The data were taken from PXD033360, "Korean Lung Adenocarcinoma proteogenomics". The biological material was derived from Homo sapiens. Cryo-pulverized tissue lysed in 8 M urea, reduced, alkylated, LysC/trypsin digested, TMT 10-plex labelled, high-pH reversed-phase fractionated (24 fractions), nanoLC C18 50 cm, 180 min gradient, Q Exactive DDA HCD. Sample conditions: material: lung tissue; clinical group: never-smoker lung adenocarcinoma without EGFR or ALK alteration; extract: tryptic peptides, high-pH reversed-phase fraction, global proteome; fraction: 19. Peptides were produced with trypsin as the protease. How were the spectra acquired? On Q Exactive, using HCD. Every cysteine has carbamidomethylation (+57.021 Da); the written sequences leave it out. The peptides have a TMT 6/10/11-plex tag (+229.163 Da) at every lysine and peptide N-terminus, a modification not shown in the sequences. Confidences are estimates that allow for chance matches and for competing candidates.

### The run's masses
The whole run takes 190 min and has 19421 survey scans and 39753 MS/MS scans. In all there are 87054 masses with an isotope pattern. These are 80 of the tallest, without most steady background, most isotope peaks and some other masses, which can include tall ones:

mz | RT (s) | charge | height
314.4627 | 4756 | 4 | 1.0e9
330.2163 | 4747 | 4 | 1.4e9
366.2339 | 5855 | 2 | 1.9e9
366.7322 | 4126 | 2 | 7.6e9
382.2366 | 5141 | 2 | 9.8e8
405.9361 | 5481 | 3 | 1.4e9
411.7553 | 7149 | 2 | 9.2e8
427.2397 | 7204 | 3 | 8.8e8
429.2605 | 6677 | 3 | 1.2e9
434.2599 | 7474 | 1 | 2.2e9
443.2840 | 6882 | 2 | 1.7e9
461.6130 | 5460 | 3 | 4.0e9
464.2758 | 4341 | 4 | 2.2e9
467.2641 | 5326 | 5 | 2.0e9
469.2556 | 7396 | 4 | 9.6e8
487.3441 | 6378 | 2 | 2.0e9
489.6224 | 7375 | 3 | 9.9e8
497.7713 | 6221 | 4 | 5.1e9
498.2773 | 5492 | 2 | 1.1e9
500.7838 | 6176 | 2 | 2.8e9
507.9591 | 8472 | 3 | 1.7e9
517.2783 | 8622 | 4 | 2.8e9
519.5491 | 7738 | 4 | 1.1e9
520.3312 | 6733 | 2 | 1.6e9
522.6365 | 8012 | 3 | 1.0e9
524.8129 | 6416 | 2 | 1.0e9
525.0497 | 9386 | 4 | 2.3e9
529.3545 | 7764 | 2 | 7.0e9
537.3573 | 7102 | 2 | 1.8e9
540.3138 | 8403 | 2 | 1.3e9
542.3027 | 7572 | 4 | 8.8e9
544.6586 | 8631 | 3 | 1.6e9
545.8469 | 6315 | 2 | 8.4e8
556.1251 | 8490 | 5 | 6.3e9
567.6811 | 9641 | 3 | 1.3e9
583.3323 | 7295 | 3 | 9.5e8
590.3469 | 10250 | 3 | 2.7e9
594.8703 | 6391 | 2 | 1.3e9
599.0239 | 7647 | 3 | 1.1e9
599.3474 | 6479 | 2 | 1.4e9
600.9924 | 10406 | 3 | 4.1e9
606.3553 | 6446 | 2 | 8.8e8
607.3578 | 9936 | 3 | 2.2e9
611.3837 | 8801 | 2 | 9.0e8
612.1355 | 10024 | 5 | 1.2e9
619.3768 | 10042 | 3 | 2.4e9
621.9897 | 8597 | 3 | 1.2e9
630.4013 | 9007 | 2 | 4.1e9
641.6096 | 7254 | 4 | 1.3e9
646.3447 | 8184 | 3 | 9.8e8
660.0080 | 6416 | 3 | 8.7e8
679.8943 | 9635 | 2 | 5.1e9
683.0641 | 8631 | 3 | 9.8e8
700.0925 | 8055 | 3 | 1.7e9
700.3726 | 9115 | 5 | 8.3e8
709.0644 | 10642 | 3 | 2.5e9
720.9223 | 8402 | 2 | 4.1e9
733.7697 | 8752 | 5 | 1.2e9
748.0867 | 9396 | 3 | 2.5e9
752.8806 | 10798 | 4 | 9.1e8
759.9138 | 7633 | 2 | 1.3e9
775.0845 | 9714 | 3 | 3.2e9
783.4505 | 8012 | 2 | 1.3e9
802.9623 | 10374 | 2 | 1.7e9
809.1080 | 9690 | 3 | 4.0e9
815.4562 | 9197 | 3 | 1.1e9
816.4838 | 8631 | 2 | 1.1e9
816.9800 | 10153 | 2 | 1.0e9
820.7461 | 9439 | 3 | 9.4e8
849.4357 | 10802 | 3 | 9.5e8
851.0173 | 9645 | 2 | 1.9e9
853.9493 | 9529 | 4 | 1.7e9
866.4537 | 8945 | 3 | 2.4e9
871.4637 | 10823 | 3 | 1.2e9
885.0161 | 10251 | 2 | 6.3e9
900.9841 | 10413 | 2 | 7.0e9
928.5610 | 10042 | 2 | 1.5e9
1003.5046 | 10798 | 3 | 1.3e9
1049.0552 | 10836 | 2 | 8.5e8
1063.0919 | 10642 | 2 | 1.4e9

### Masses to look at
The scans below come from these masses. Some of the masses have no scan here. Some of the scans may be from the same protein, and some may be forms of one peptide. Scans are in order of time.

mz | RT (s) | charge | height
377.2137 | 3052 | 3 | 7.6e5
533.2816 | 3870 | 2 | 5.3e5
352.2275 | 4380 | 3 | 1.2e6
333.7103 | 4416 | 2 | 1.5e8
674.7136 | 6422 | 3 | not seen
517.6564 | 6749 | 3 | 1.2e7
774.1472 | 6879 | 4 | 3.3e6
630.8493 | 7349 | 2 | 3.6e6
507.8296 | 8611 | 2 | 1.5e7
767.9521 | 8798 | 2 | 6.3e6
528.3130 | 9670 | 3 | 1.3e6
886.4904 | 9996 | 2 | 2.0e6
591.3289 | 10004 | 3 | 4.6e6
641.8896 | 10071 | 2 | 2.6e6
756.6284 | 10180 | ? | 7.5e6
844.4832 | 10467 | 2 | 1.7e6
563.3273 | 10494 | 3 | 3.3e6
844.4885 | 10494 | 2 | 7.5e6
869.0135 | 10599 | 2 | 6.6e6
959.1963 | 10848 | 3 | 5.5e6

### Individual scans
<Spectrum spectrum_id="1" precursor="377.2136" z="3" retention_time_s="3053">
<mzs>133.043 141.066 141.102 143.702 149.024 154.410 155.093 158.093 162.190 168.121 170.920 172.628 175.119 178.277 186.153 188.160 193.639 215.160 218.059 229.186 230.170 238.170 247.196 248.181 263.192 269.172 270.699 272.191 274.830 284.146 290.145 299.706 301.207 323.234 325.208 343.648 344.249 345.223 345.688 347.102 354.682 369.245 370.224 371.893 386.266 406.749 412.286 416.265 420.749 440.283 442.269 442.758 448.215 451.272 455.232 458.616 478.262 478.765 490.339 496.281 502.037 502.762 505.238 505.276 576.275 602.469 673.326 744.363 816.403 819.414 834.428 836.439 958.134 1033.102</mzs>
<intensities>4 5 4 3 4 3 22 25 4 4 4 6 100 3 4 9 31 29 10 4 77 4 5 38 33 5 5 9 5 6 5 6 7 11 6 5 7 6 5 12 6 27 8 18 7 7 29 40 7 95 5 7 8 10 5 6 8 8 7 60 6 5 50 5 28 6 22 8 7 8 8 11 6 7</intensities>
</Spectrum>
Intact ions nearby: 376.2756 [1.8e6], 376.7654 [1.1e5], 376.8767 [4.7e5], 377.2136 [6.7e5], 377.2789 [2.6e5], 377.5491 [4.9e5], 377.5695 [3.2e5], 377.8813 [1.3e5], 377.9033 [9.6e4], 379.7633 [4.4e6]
Hits:
1) RAPAGGTDR, probability 0.99
Fragment matches: y(1) (175.119); y(2) (290.145); y(4) (448.215); y(5) (505.238); y(6) (576.275); y(7) (673.326); y(8) (744.363); b(1)^2+ (193.639); b(6)^2+ (370.224); b(7)^2+ (420.749); b(8)^2+ (478.262); y(1)-NH3 (158.093); b(2)-NH3 (440.283); b(3)-NH3^2+ (269.172); intact tag (230.170); b(8)^2+ isotope (478.765)

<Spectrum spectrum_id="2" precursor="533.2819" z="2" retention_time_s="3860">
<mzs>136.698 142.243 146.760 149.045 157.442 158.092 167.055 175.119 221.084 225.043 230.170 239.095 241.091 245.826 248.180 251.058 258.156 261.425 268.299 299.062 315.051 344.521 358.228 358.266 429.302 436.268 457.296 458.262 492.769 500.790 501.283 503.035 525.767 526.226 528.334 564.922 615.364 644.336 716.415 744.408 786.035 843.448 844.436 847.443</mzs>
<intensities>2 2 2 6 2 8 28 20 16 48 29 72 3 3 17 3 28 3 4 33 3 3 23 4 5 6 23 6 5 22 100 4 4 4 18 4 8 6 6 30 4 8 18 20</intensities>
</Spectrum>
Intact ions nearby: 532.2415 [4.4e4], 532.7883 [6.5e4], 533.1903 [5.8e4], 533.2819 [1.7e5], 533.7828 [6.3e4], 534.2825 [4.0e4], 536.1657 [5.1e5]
Hits:
1) QVASEM(ox)R, probability 0.85
2) something else, probability 0.15
Fragment matches: y(1) (175.119); b(1) (358.228); b(2) (457.296); b(3) (528.334); b(4) (615.364); b(5) (744.408); y(1)-NH3 (158.092); y(2)-CH4SO (258.156); y(6)-CH4SO (644.336); a(2) (429.302); a(5) (716.415); prec-CH4SO^2+ (501.283); intact tag (230.170)

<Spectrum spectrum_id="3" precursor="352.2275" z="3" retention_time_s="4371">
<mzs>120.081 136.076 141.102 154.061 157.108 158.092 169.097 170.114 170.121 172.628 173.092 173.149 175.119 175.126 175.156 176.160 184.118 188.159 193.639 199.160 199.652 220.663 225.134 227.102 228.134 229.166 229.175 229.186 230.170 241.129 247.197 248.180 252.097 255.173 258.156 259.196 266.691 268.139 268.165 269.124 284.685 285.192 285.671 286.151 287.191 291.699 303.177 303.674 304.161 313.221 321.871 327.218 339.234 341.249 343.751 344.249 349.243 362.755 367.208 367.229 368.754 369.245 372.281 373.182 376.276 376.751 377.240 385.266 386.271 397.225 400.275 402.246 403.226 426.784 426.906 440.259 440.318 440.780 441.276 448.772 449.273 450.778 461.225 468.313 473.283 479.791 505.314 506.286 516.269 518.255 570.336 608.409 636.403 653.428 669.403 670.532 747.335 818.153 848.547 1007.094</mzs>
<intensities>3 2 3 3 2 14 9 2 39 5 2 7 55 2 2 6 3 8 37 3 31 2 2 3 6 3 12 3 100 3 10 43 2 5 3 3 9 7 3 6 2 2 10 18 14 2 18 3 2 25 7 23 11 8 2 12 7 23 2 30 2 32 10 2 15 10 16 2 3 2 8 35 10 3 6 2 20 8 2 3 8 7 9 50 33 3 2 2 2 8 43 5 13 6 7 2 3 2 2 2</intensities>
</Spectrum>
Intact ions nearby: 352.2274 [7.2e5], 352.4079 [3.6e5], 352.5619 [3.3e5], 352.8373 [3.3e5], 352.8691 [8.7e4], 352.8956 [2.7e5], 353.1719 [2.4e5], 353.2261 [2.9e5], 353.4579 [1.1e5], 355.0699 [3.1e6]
Hits:
1) RVPAVQR, probability 0.99
Fragment matches: y(1) (175.119); y(2) (303.177); y(3) (402.246); y(4) (473.283); y(5) (570.336); y(5)^2+ (285.671); y(6) (669.403); b(1) (386.271); b(1)^2+ (193.639); b(3)^2+ (291.699); b(4) (653.428); b(4)^2+ (327.218); b(5)^2+ (376.751); b(6)^2+ (440.780); y(1)-H2O (157.108); y(1)-NH3 (158.092); y(2)-NH3 (286.151); b(2)-NH3 (468.313); b(4)-NH3 (636.403); int VPA (268.165); intact tag (230.170)

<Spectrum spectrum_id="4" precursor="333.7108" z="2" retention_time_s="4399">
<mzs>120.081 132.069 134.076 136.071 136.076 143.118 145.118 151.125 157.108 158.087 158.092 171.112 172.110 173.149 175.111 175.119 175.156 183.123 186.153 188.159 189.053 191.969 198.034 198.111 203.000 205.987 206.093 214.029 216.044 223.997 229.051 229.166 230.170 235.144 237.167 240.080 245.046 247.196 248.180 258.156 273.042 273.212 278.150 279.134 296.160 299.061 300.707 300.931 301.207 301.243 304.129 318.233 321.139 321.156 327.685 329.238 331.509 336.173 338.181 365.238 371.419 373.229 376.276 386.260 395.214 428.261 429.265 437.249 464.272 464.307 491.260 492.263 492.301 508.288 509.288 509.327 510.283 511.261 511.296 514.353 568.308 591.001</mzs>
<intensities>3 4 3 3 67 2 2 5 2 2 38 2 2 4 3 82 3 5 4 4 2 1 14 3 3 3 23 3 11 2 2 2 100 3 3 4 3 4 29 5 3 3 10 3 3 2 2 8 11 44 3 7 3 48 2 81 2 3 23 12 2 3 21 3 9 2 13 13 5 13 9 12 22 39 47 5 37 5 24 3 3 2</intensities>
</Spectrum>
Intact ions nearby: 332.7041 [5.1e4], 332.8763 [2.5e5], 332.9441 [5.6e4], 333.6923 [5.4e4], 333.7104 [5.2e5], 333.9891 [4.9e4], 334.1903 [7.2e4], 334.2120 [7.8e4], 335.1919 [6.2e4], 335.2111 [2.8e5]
Hits: no peptide assigned

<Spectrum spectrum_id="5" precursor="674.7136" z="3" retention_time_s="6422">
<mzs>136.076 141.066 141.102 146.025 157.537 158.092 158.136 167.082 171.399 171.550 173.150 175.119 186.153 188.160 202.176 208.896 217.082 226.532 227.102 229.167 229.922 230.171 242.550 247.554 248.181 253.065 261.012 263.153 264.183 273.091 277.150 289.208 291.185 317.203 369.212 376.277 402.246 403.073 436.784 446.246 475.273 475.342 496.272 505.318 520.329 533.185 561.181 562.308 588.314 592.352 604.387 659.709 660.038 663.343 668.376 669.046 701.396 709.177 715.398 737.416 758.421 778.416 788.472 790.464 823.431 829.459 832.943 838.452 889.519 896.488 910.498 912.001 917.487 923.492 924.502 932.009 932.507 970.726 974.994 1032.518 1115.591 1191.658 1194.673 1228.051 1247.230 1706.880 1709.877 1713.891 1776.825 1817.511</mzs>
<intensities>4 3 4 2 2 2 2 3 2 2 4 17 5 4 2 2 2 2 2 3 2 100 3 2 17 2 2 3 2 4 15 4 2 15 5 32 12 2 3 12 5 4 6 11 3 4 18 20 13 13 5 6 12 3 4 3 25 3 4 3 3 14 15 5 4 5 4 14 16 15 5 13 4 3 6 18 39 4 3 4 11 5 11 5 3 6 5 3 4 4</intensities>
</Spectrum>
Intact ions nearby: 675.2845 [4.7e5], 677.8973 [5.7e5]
Hits:
1) STGSLLTPTRGESEK selected as M+1, probability 0.99
Fragment matches: y(1) (376.277); y(2) (505.318); y(3) (592.352); y(5) (778.416); b(1) (317.203); b(3) (475.273); b(4) (562.308); b(6) (788.472); b(7) (889.519); b(12)^2+ (715.398); b(14)^2+ (823.431); y(6)-NH3 (917.487); y(8)-NH3 (1115.591); a(1) (289.208); prec-H2O^3+ (668.376); intact tag (230.171)

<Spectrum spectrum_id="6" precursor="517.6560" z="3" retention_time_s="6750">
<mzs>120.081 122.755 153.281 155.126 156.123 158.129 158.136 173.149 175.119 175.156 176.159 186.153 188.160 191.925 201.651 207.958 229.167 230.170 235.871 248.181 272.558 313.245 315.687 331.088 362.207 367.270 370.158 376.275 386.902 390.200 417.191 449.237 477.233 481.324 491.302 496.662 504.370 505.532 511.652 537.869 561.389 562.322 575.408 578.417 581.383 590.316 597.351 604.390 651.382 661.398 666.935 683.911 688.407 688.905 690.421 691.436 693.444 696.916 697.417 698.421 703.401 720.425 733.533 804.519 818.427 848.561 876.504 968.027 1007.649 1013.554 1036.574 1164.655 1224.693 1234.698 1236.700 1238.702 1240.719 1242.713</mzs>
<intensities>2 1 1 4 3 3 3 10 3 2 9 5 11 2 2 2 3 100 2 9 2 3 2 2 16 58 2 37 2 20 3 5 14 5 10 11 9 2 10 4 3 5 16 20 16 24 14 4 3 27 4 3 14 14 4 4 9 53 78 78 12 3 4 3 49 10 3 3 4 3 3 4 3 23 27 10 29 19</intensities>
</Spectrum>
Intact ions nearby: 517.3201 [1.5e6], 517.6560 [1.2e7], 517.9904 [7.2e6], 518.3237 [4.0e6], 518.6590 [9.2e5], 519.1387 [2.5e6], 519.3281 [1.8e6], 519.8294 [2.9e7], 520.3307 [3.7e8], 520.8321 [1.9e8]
Hits:
1) CSLIDKK, probability 0.99
Fragment matches: y(1) (376.275); y(2) (733.533); y(2)^2+ (367.270); y(3) (848.561); y(4)^2+ (481.324); y(5)^2+ (537.869); y(6)^2+ (581.383); b(1) (390.200); b(2) (477.233); b(3) (590.316); b(4) (703.401); b(5) (818.427); a(1) (362.207); a(2) (449.237); a(3) (562.322); prec-H2O^3+ (511.652); intact tag (230.170)

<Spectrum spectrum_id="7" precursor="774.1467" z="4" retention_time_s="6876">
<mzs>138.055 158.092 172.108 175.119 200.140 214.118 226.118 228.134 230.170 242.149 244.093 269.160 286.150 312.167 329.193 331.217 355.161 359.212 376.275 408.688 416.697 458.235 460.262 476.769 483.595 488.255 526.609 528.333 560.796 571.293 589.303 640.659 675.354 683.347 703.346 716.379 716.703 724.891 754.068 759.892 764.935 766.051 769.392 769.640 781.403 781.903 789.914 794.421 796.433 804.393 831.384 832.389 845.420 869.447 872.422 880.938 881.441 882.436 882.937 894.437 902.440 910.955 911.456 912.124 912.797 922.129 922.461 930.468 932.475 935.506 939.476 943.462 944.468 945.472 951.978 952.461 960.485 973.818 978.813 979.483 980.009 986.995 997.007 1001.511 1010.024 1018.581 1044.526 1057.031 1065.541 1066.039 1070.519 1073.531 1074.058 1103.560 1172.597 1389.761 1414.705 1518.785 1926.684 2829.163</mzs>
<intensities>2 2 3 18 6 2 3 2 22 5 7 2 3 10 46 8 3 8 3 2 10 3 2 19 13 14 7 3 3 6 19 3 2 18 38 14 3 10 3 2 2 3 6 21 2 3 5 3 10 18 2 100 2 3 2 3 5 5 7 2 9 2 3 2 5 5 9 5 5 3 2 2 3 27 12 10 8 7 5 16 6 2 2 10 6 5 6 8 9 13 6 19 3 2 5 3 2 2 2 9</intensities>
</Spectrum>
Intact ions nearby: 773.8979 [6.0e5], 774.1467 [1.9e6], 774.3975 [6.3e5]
Hits:
1) EETNEIQVVNEEPQRDRLPQEPGR selected as M+2, probability 0.99
Fragment matches: y(1) (175.119); y(3) (329.193); y(4) (458.235); y(6) (683.347); y(7) (796.433); y(8)^2+ (476.769); y(12)^2+ (724.891); y(12)^3+ (483.595); y(13)^3+ (526.609); y(15)^2+ (910.955); y(16)^2+ (960.485); y(16)^3+ (640.659); y(17)^2+ (1010.024); y(18)^2+ (1074.058); y(19)^3+ (754.068); b(1) (359.212); b(2) (488.255); b(3) (589.303); b(4) (703.346); b(5) (832.389); b(6) (945.472); b(7) (1073.531); b(8) (1172.597); b(16)^2+ (1070.519); b(17)^3+ (766.051); y(1)-NH3 (158.092); y(3)-NH3 (312.167); y(8)-NH3 (935.506); y(14)-NH3^2+ (845.420); y(15)-NH3^2+ (902.440); y(16)-NH3^2+ (951.978); y(17)-NH3^2+ (1001.511); y(18)-NH3^2+ (1065.541); b(3)-H2O (571.293); a(1) (331.217); a(2) (460.262); a(4) (675.354); a(5) (804.393); prec-NH3^4+ (769.392); int QV-CO (200.140); int VN (214.118); int PQ (226.118); int QV (228.134); int IQ (242.149); int NE (244.093); int EPQ (355.161); intact tag (230.170); prec-NH3^4+ isotope (769.640); y(15)^2+ isotope (911.456); y(18)-NH3^2+ isotope (1066.039)

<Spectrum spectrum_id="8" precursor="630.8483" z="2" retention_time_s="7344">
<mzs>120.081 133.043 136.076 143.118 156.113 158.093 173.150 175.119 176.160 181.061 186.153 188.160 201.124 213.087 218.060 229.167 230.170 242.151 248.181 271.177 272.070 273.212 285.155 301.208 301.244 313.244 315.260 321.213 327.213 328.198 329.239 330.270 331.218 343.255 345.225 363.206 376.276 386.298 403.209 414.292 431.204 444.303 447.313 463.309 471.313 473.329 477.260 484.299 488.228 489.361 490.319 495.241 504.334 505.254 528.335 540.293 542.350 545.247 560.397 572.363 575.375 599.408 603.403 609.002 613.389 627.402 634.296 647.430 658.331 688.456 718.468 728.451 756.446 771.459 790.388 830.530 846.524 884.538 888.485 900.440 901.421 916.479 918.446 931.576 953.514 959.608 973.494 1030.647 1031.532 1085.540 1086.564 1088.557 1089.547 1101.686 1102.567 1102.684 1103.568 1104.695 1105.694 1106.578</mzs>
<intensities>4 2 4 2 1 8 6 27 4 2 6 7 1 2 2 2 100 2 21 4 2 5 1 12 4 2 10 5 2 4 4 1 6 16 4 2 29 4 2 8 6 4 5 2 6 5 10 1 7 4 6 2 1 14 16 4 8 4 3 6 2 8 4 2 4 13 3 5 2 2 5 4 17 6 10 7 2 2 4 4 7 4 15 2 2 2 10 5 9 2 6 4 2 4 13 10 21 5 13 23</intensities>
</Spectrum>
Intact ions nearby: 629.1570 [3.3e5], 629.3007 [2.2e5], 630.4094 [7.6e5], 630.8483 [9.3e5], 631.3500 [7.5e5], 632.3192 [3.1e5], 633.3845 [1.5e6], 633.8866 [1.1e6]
Hits:
1) LQGVECGLR, probability 0.99
Fragment matches: y(1) (175.119); y(3) (345.225); y(4) (505.254); y(5) (634.296); y(7) (790.388); y(8) (918.446); b(1) (343.255); b(2) (471.313); b(3) (528.335); b(4) (627.402); b(5) (756.446); b(6) (916.479); b(7) (973.494); y(1)-NH3 (158.093); y(2)-NH3 (271.177); y(3)-H2O (327.213); y(3)-NH3 (328.198); y(4)-NH3 (488.228); y(8)-H2O (900.440); y(8)-NH3 (901.421); a(1) (315.260); a(4) (599.408); a(5) (728.451); a(6) (888.485); int QGV (285.155); imm. C(cam) (133.043); intact tag (230.170)

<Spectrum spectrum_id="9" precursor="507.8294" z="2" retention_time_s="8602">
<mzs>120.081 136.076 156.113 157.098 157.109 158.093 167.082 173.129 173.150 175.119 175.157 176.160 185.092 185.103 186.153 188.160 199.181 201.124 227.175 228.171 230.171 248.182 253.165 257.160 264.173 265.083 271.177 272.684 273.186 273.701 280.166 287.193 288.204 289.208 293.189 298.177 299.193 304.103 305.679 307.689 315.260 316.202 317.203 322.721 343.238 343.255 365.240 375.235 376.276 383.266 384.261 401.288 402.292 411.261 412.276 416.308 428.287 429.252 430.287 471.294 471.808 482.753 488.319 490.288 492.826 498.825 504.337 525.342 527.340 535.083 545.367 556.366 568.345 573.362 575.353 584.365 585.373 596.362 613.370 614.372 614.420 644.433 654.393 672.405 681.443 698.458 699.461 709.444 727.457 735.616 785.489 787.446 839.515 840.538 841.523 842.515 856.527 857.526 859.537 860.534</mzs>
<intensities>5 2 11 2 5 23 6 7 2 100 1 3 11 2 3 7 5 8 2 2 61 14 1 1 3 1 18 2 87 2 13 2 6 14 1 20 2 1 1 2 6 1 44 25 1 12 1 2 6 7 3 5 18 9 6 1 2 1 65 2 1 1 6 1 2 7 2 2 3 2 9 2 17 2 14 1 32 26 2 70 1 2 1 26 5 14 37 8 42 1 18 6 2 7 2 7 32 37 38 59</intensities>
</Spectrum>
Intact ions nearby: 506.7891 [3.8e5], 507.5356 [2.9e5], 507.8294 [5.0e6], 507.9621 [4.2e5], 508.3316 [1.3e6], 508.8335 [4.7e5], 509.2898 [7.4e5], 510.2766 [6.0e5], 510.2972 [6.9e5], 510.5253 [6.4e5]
Hits:
1) SLPSLLR, probability 0.50
2) SIPSLIR, probability 0.50
I/L variants: identical fragment masses.
Fragment matches (top candidate): y(1) (175.119); y(2) (288.204); y(3) (401.288); y(4) (488.319); y(5) (585.373); y(5)^2+ (293.189); y(6) (698.458); b(1) (317.203); b(2) (430.287); b(3) (527.340); b(4) (614.372); b(5) (727.457); b(6) (840.538); y(1)-H2O (157.109); y(1)-NH3 (158.093); y(2)-NH3 (271.177); y(3)-NH3 (384.261); y(4)-NH3 (471.294); y(5)-NH3 (568.345); b(2)-H2O (412.276); b(4)-H2O (596.362); b(5)-H2O (709.444); a(1) (289.208); a(2) (402.292); a(5) (699.461); prec-H2O^2+ (498.825); int PS-CO (157.098); int PS-H2O (167.082); int SL-CO (173.129); int PS (185.092); int LL-CO (199.181); int SL (201.124); int LL (227.175); int LPS-H2O (280.166); int LPS (298.177); int LPSL (411.261); intact tag (230.171)

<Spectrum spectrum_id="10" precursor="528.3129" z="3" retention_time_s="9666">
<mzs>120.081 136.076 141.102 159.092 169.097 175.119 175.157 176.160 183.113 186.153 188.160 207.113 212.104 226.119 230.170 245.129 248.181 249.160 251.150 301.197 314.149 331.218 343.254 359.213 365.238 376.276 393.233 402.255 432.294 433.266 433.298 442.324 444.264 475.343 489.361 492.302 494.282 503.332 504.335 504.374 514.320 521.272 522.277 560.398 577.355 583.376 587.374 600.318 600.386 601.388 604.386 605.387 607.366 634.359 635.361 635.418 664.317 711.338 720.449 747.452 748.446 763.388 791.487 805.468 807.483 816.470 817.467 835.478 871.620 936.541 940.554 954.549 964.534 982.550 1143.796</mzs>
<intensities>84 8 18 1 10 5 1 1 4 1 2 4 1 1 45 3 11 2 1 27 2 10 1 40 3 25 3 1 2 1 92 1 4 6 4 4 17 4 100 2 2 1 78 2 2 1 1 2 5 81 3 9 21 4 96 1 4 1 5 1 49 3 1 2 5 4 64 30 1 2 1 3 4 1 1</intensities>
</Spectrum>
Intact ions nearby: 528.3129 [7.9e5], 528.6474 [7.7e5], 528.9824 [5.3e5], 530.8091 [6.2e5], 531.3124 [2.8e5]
Hits:
1) EYLLSFPAGK, probability 0.99
Fragment matches: y(1) (376.276); y(2) (433.298); y(3) (504.335); y(4) (601.388); y(4)^2+ (301.197); b(1) (359.213); b(2) (522.277); b(3) (635.361); b(4) (748.446); b(5) (835.478); b(6) (982.550); y(4)-H2O (583.376); b(5)-H2O (817.467); b(6)-H2O (964.534); a(1) (331.218); a(2) (494.282); a(3) (607.366); a(4) (720.449); a(5) (807.483); a(6) (954.549); int PA-CO (141.102); int PA (169.097); int PAG (226.119); int FP (245.129); imm. F (120.081); imm. Y (136.076); intact tag (230.170)

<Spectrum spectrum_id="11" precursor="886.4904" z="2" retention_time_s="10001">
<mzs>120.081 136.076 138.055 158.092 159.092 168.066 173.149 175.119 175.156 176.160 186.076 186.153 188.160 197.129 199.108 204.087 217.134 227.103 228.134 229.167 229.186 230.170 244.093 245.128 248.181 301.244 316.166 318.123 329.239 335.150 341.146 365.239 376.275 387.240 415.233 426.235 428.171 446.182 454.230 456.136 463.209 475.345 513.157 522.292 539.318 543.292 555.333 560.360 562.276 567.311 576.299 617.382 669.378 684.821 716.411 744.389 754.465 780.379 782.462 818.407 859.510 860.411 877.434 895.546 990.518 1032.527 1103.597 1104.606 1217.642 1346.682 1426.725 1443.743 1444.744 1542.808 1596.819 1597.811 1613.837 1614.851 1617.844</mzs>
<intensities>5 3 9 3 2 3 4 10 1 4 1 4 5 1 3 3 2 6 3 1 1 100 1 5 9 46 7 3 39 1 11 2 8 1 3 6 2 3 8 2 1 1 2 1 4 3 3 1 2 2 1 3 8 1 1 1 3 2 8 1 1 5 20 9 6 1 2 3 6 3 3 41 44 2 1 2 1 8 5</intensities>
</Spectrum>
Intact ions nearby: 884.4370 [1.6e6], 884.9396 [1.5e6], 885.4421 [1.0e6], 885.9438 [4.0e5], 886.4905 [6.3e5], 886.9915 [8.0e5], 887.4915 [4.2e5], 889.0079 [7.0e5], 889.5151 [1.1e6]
Hits:
1) VPENLLPFAVQCR, probability 0.99
Fragment matches: y(1) (175.119); y(2) (335.150); y(3) (463.209); y(4) (562.276); y(6) (780.379); y(7) (877.434); y(8) (990.518); y(9) (1103.597); y(10) (1217.642); y(11) (1346.682); y(12) (1443.743); b(1) (329.239); b(3) (555.333); b(4) (669.378); b(5) (782.462); b(6) (895.546); y(1)-NH3 (158.092); y(2)-NH3 (318.123); y(3)-NH3 (446.182); y(7)-NH3 (860.411); y(12)-NH3 (1426.725); a(1) (301.244); a(5) (754.465); int PE-CO (199.108); int PF-CO (217.134); int PE (227.103); int NL (228.134); int EN (244.093); int PF (245.128); int PFA (316.166); int PEN (341.146); int PFAV (415.233); int PENL (454.230); int PFAVQ (543.292); int PENLL (567.311); imm. F (120.081); intact tag (230.170); y(9) isotope (1104.606); y(12) isotope (1444.744)

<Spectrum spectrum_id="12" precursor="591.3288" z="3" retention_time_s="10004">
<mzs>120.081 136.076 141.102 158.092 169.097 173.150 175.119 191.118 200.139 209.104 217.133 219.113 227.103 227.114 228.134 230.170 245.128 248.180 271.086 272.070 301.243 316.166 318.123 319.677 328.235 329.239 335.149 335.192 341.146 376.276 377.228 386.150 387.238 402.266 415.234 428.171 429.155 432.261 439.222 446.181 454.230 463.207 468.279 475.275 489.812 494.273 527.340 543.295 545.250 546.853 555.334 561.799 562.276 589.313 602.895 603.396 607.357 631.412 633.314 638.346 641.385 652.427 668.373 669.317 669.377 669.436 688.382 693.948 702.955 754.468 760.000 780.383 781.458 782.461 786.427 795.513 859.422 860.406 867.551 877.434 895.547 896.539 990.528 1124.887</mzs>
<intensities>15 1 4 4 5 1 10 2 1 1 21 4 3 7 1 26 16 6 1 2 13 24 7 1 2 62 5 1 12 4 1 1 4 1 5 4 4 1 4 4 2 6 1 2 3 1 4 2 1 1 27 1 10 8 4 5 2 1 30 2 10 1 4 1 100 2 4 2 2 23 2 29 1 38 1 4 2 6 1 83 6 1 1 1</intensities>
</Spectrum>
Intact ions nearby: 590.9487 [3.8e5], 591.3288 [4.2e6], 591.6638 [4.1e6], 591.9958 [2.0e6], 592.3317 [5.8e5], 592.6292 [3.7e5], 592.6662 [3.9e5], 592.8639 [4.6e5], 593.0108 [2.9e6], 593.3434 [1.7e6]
Same neutral mass as scan 11, at another charge and at about the same time. Recurring here: scan 11's b(6), y(1), y(2), y(3), y(4), y(6), y(7) and y(8).
Hits:
1) VPENLLPFAVQCR, probability 0.99
Fragment matches: y(1) (175.119); y(2) (335.149); y(3) (463.207); y(4) (562.276); y(5) (633.314); y(6) (780.383); y(7) (877.434); y(7)^2+ (439.222); y(8) (990.528); b(1) (329.239); b(3) (555.334); b(4) (669.377); b(5) (782.461); b(6) (895.547); y(1)-NH3 (158.092); y(2)-NH3 (318.123); y(3)-NH3 (446.181); y(4)-NH3 (545.250); y(7)-NH3 (860.406); a(1) (301.243); a(3) (527.340); a(4) (641.385); a(5) (754.468); a(6) (867.551); int FA-CO (191.118); int NL-CO (200.139); int PF-CO (217.133); int FA (219.113); int PE (227.103); int NL (228.134); int PF (245.128); int PFA (316.166); int PEN (341.146); int PFAV (415.234); int PENL (454.230); int PFAVQ (543.295); imm. F (120.081); intact tag (230.170)

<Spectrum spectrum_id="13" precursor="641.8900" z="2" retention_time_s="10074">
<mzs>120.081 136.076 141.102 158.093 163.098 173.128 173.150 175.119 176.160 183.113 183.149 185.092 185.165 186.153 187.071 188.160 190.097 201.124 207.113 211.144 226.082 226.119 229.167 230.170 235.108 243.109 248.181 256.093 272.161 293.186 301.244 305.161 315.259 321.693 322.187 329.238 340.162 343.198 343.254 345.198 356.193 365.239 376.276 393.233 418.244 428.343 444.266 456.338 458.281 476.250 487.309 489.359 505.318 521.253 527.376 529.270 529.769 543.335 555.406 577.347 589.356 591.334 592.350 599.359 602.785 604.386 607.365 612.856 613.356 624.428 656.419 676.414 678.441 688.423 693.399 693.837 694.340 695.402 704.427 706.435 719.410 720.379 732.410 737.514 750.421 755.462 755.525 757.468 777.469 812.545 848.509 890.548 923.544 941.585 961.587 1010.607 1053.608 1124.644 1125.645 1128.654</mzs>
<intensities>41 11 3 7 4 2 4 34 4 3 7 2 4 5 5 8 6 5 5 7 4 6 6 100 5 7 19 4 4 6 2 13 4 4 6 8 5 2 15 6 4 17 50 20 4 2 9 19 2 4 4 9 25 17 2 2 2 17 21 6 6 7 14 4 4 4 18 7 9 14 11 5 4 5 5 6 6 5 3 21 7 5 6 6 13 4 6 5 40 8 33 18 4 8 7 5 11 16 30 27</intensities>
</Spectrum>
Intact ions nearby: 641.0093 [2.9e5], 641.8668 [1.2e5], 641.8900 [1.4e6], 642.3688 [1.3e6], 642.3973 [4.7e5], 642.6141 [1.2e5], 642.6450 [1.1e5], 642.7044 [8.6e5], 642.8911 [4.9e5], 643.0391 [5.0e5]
Hits:
1) YLTVAAIFR, probability 0.99
Fragment matches: y(1) (175.119); y(2) (322.187); y(5) (577.347); y(6) (676.414); y(8) (890.548); b(1) (393.233); b(3) (607.365); b(4) (706.435); b(5) (777.469); b(6) (848.509); b(7) (961.587); y(1)-NH3 (158.093); y(2)-NH3 (305.161); y(3)-NH3 (418.244); b(3)-H2O (589.356); b(4)-H2O (688.423); a(1) (365.239); a(4) (678.441); int TVA (272.161); int TVAA (343.198); imm. F (120.081); imm. Y (136.076); intact tag (230.170)

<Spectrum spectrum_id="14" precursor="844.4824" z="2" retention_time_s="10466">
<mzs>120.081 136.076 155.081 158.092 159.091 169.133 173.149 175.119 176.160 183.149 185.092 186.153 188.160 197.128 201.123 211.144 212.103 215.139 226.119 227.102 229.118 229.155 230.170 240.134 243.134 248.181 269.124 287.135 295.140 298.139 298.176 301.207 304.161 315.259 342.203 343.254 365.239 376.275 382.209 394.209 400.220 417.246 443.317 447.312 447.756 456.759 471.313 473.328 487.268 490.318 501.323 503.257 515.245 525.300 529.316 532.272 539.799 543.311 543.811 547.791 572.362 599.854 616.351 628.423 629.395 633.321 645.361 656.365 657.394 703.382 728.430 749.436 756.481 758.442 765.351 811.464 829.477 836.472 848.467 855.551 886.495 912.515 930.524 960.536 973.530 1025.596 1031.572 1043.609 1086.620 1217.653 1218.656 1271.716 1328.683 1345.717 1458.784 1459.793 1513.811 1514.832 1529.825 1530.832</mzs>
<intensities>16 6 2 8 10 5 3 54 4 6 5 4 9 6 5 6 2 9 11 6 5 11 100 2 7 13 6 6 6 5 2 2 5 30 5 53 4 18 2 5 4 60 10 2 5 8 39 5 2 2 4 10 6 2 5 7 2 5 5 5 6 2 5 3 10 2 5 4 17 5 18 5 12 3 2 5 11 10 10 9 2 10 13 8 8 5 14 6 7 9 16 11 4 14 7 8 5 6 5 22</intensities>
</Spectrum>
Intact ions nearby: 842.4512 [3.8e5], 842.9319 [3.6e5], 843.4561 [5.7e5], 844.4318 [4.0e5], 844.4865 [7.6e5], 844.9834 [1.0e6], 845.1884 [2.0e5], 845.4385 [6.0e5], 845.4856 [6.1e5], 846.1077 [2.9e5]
Hits:
1) LQWATTILDIER, probability 0.99
Fragment matches: y(1) (175.119); y(2) (304.161); y(3) (417.246); y(4) (532.272); y(5) (645.361); y(6) (758.442); y(8) (960.536); y(9) (1031.572); y(10) (1217.653); y(11) (1345.717); b(1) (343.254); b(2) (471.313); b(3) (657.394); b(4) (728.430); b(5) (829.477); b(6) (930.524); b(7) (1043.609); b(9) (1271.716); y(1)-NH3 (158.092); y(2)-NH3 (287.135); y(3)-NH3 (400.220); y(4)-NH3 (515.245); y(11)-NH3 (1328.683); b(5)-H2O (811.464); b(6)-H2O (912.515); b(7)-H2O (1025.596); a(1) (315.259); a(2) (443.317); a(3) (629.395); int TI-H2O (197.128); int LD-CO (201.123); int TI (215.139); int LD (229.118); int IE (243.134); int ILD (342.203); imm. W (159.091); intact tag (230.170)

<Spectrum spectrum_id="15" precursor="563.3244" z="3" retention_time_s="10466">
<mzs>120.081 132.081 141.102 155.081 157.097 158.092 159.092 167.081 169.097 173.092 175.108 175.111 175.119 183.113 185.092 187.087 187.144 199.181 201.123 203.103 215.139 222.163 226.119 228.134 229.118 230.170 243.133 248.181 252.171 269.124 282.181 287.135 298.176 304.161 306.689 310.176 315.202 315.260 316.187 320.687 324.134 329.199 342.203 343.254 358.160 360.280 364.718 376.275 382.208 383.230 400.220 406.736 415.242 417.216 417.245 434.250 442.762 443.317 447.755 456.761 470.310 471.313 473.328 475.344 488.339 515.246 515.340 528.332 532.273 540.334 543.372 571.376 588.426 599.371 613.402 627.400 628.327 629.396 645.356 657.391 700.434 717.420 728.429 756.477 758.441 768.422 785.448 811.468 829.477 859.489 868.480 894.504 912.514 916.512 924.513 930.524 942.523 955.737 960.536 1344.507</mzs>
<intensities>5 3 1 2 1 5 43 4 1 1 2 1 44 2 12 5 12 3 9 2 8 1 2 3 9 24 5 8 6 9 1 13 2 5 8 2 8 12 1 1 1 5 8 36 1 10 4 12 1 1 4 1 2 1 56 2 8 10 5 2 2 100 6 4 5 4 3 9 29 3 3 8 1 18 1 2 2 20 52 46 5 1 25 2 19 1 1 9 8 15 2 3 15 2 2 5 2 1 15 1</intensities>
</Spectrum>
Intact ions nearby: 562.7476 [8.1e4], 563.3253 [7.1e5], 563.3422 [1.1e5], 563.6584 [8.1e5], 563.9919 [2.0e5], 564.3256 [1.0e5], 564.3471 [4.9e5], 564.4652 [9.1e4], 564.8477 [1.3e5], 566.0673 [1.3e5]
The same neutral mass as scan 14, in a different charge state and at about the same time. Shared peaks include that scan's b(6), y(1), y(2), y(3), y(4), y(5), y(6) and y(8).
Hits:
1) LQWATTILDIER, probability 0.99
Fragment matches: y(1) (175.119); y(2) (304.161); y(3) (417.245); y(4) (532.273); y(5) (645.356); y(6) (758.441); y(7) (859.489); y(8) (960.536); b(1) (343.254); b(2) (471.313); b(3) (657.391); b(4) (728.429); b(5) (829.477); b(6) (930.524); y(1)-NH3 (158.092); y(2)-NH3 (287.135); y(3)-NH3 (400.220); y(4)-NH3 (515.246); y(5)-NH3 (628.327); y(8)-H2O (942.523); b(5)-H2O (811.468); b(6)-H2O (912.514); a(1) (315.260); a(2) (443.317); a(3) (629.396); a(4) (700.434); int AT-H2O (155.081); int AT (173.092); int TT-CO (175.108); int TT-H2O (185.092); int TI-CO (187.144); int LD-CO (201.123); int TT (203.103); int TI (215.139); int LD (229.118); int IE (243.133); int TTI-H2O (298.176); int TTI (316.187); int ILD (342.203); int DIE (358.160); imm. W (159.092); intact tag (230.170)

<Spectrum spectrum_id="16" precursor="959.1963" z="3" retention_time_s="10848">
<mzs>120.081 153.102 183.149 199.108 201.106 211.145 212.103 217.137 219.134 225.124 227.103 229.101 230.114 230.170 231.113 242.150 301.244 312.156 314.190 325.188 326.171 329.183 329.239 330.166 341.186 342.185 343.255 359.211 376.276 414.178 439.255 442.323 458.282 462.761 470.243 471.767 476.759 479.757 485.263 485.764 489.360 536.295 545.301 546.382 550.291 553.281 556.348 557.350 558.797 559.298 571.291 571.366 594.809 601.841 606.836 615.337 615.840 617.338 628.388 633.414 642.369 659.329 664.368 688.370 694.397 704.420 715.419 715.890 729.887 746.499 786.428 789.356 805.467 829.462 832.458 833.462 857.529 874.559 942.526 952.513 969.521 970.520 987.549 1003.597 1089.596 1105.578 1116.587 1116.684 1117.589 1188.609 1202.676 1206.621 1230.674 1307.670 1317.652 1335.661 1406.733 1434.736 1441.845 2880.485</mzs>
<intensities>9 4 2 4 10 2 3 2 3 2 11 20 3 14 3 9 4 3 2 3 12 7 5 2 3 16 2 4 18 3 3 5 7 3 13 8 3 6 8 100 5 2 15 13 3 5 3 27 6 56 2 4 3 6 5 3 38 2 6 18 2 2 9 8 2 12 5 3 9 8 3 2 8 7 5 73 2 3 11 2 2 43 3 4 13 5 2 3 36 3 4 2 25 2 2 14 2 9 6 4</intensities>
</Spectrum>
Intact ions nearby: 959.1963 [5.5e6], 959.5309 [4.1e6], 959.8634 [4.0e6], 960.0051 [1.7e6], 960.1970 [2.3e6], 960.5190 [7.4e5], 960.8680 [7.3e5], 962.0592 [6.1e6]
Hits:
1) LDLGSNEFTEVPEVLEQLSGLK, probability 0.99
Fragment matches: y(1) (376.276); y(2) (489.360); y(3) (546.382); y(4) (633.414); y(5) (746.499); y(6) (874.559); y(7) (1003.597); y(8) (1116.684); y(11) (1441.845); b(1) (343.255); b(2) (458.282); b(3) (571.366); b(4) (628.388); b(5) (715.419); b(6) (829.462); b(8) (1105.578); b(9) (1206.621); b(10) (1335.661); b(11) (1434.736); y(6)-NH3 (857.529); b(9)-H2O (1188.609); b(10)-H2O (1317.652); a(10) (1307.670); a(11) (1406.733); imm. F (120.081); intact tag (230.170)

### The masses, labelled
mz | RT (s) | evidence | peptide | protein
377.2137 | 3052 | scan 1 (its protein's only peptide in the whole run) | RAPAGGTDR | RUFY3 (rests on one peptide)
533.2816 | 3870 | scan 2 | QVASEM(ox)R | DAPK3
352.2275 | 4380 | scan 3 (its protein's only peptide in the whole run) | RVPAVQR | CIC (rests on one peptide)
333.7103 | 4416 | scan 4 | not assigned | -
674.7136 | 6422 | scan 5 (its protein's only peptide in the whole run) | STGSLLTPTRGESEK selected as M+1 | ARHGAP21 (rests on one peptide)
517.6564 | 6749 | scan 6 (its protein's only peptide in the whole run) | CSLIDKK | ALCAM (rests on one peptide)
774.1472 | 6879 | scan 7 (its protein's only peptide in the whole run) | EETNEIQVVNEEPQRDRLPQEPGR selected as M+2 | GOLM1 (rests on one peptide)
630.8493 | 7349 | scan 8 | LQGVECGLR | DAPK3
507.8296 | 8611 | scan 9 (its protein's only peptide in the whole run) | SLPSLLR (I or L uncertain) | C5AR1 (or a close relative) (rests on one peptide)
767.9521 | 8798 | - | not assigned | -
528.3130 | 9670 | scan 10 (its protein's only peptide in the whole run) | EYLLSFPAGK | VPS39 (rests on one peptide)
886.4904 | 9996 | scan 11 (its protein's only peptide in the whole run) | VPENLLPFAVQCR | UBE4A (rests on one peptide)
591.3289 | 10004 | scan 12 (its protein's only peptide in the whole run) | VPENLLPFAVQCR | UBE4A (rests on one peptide)
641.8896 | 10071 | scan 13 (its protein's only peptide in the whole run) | YLTVAAIFR | TUBB2B (or a close relative) (rests on one peptide)
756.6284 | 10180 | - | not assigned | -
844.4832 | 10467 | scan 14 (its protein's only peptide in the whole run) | LQWATTILDIER | TRPV4 (rests on one peptide)
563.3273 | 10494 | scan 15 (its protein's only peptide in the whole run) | LQWATTILDIER | TRPV4 (rests on one peptide)
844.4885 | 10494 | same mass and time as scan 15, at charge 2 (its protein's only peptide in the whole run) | LQWATTILDIER | TRPV4 (rests on one peptide)
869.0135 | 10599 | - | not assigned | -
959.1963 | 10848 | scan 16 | LDLGSNEFTEVPEVLEQLSGLK | ERBIN

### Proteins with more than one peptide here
- Scans 2 and 8: 2 peptides of Death-associated protein kinase 3 (DAPK3, O43293). These scans cover residues 426-432 and 446-454 of its 454 residues.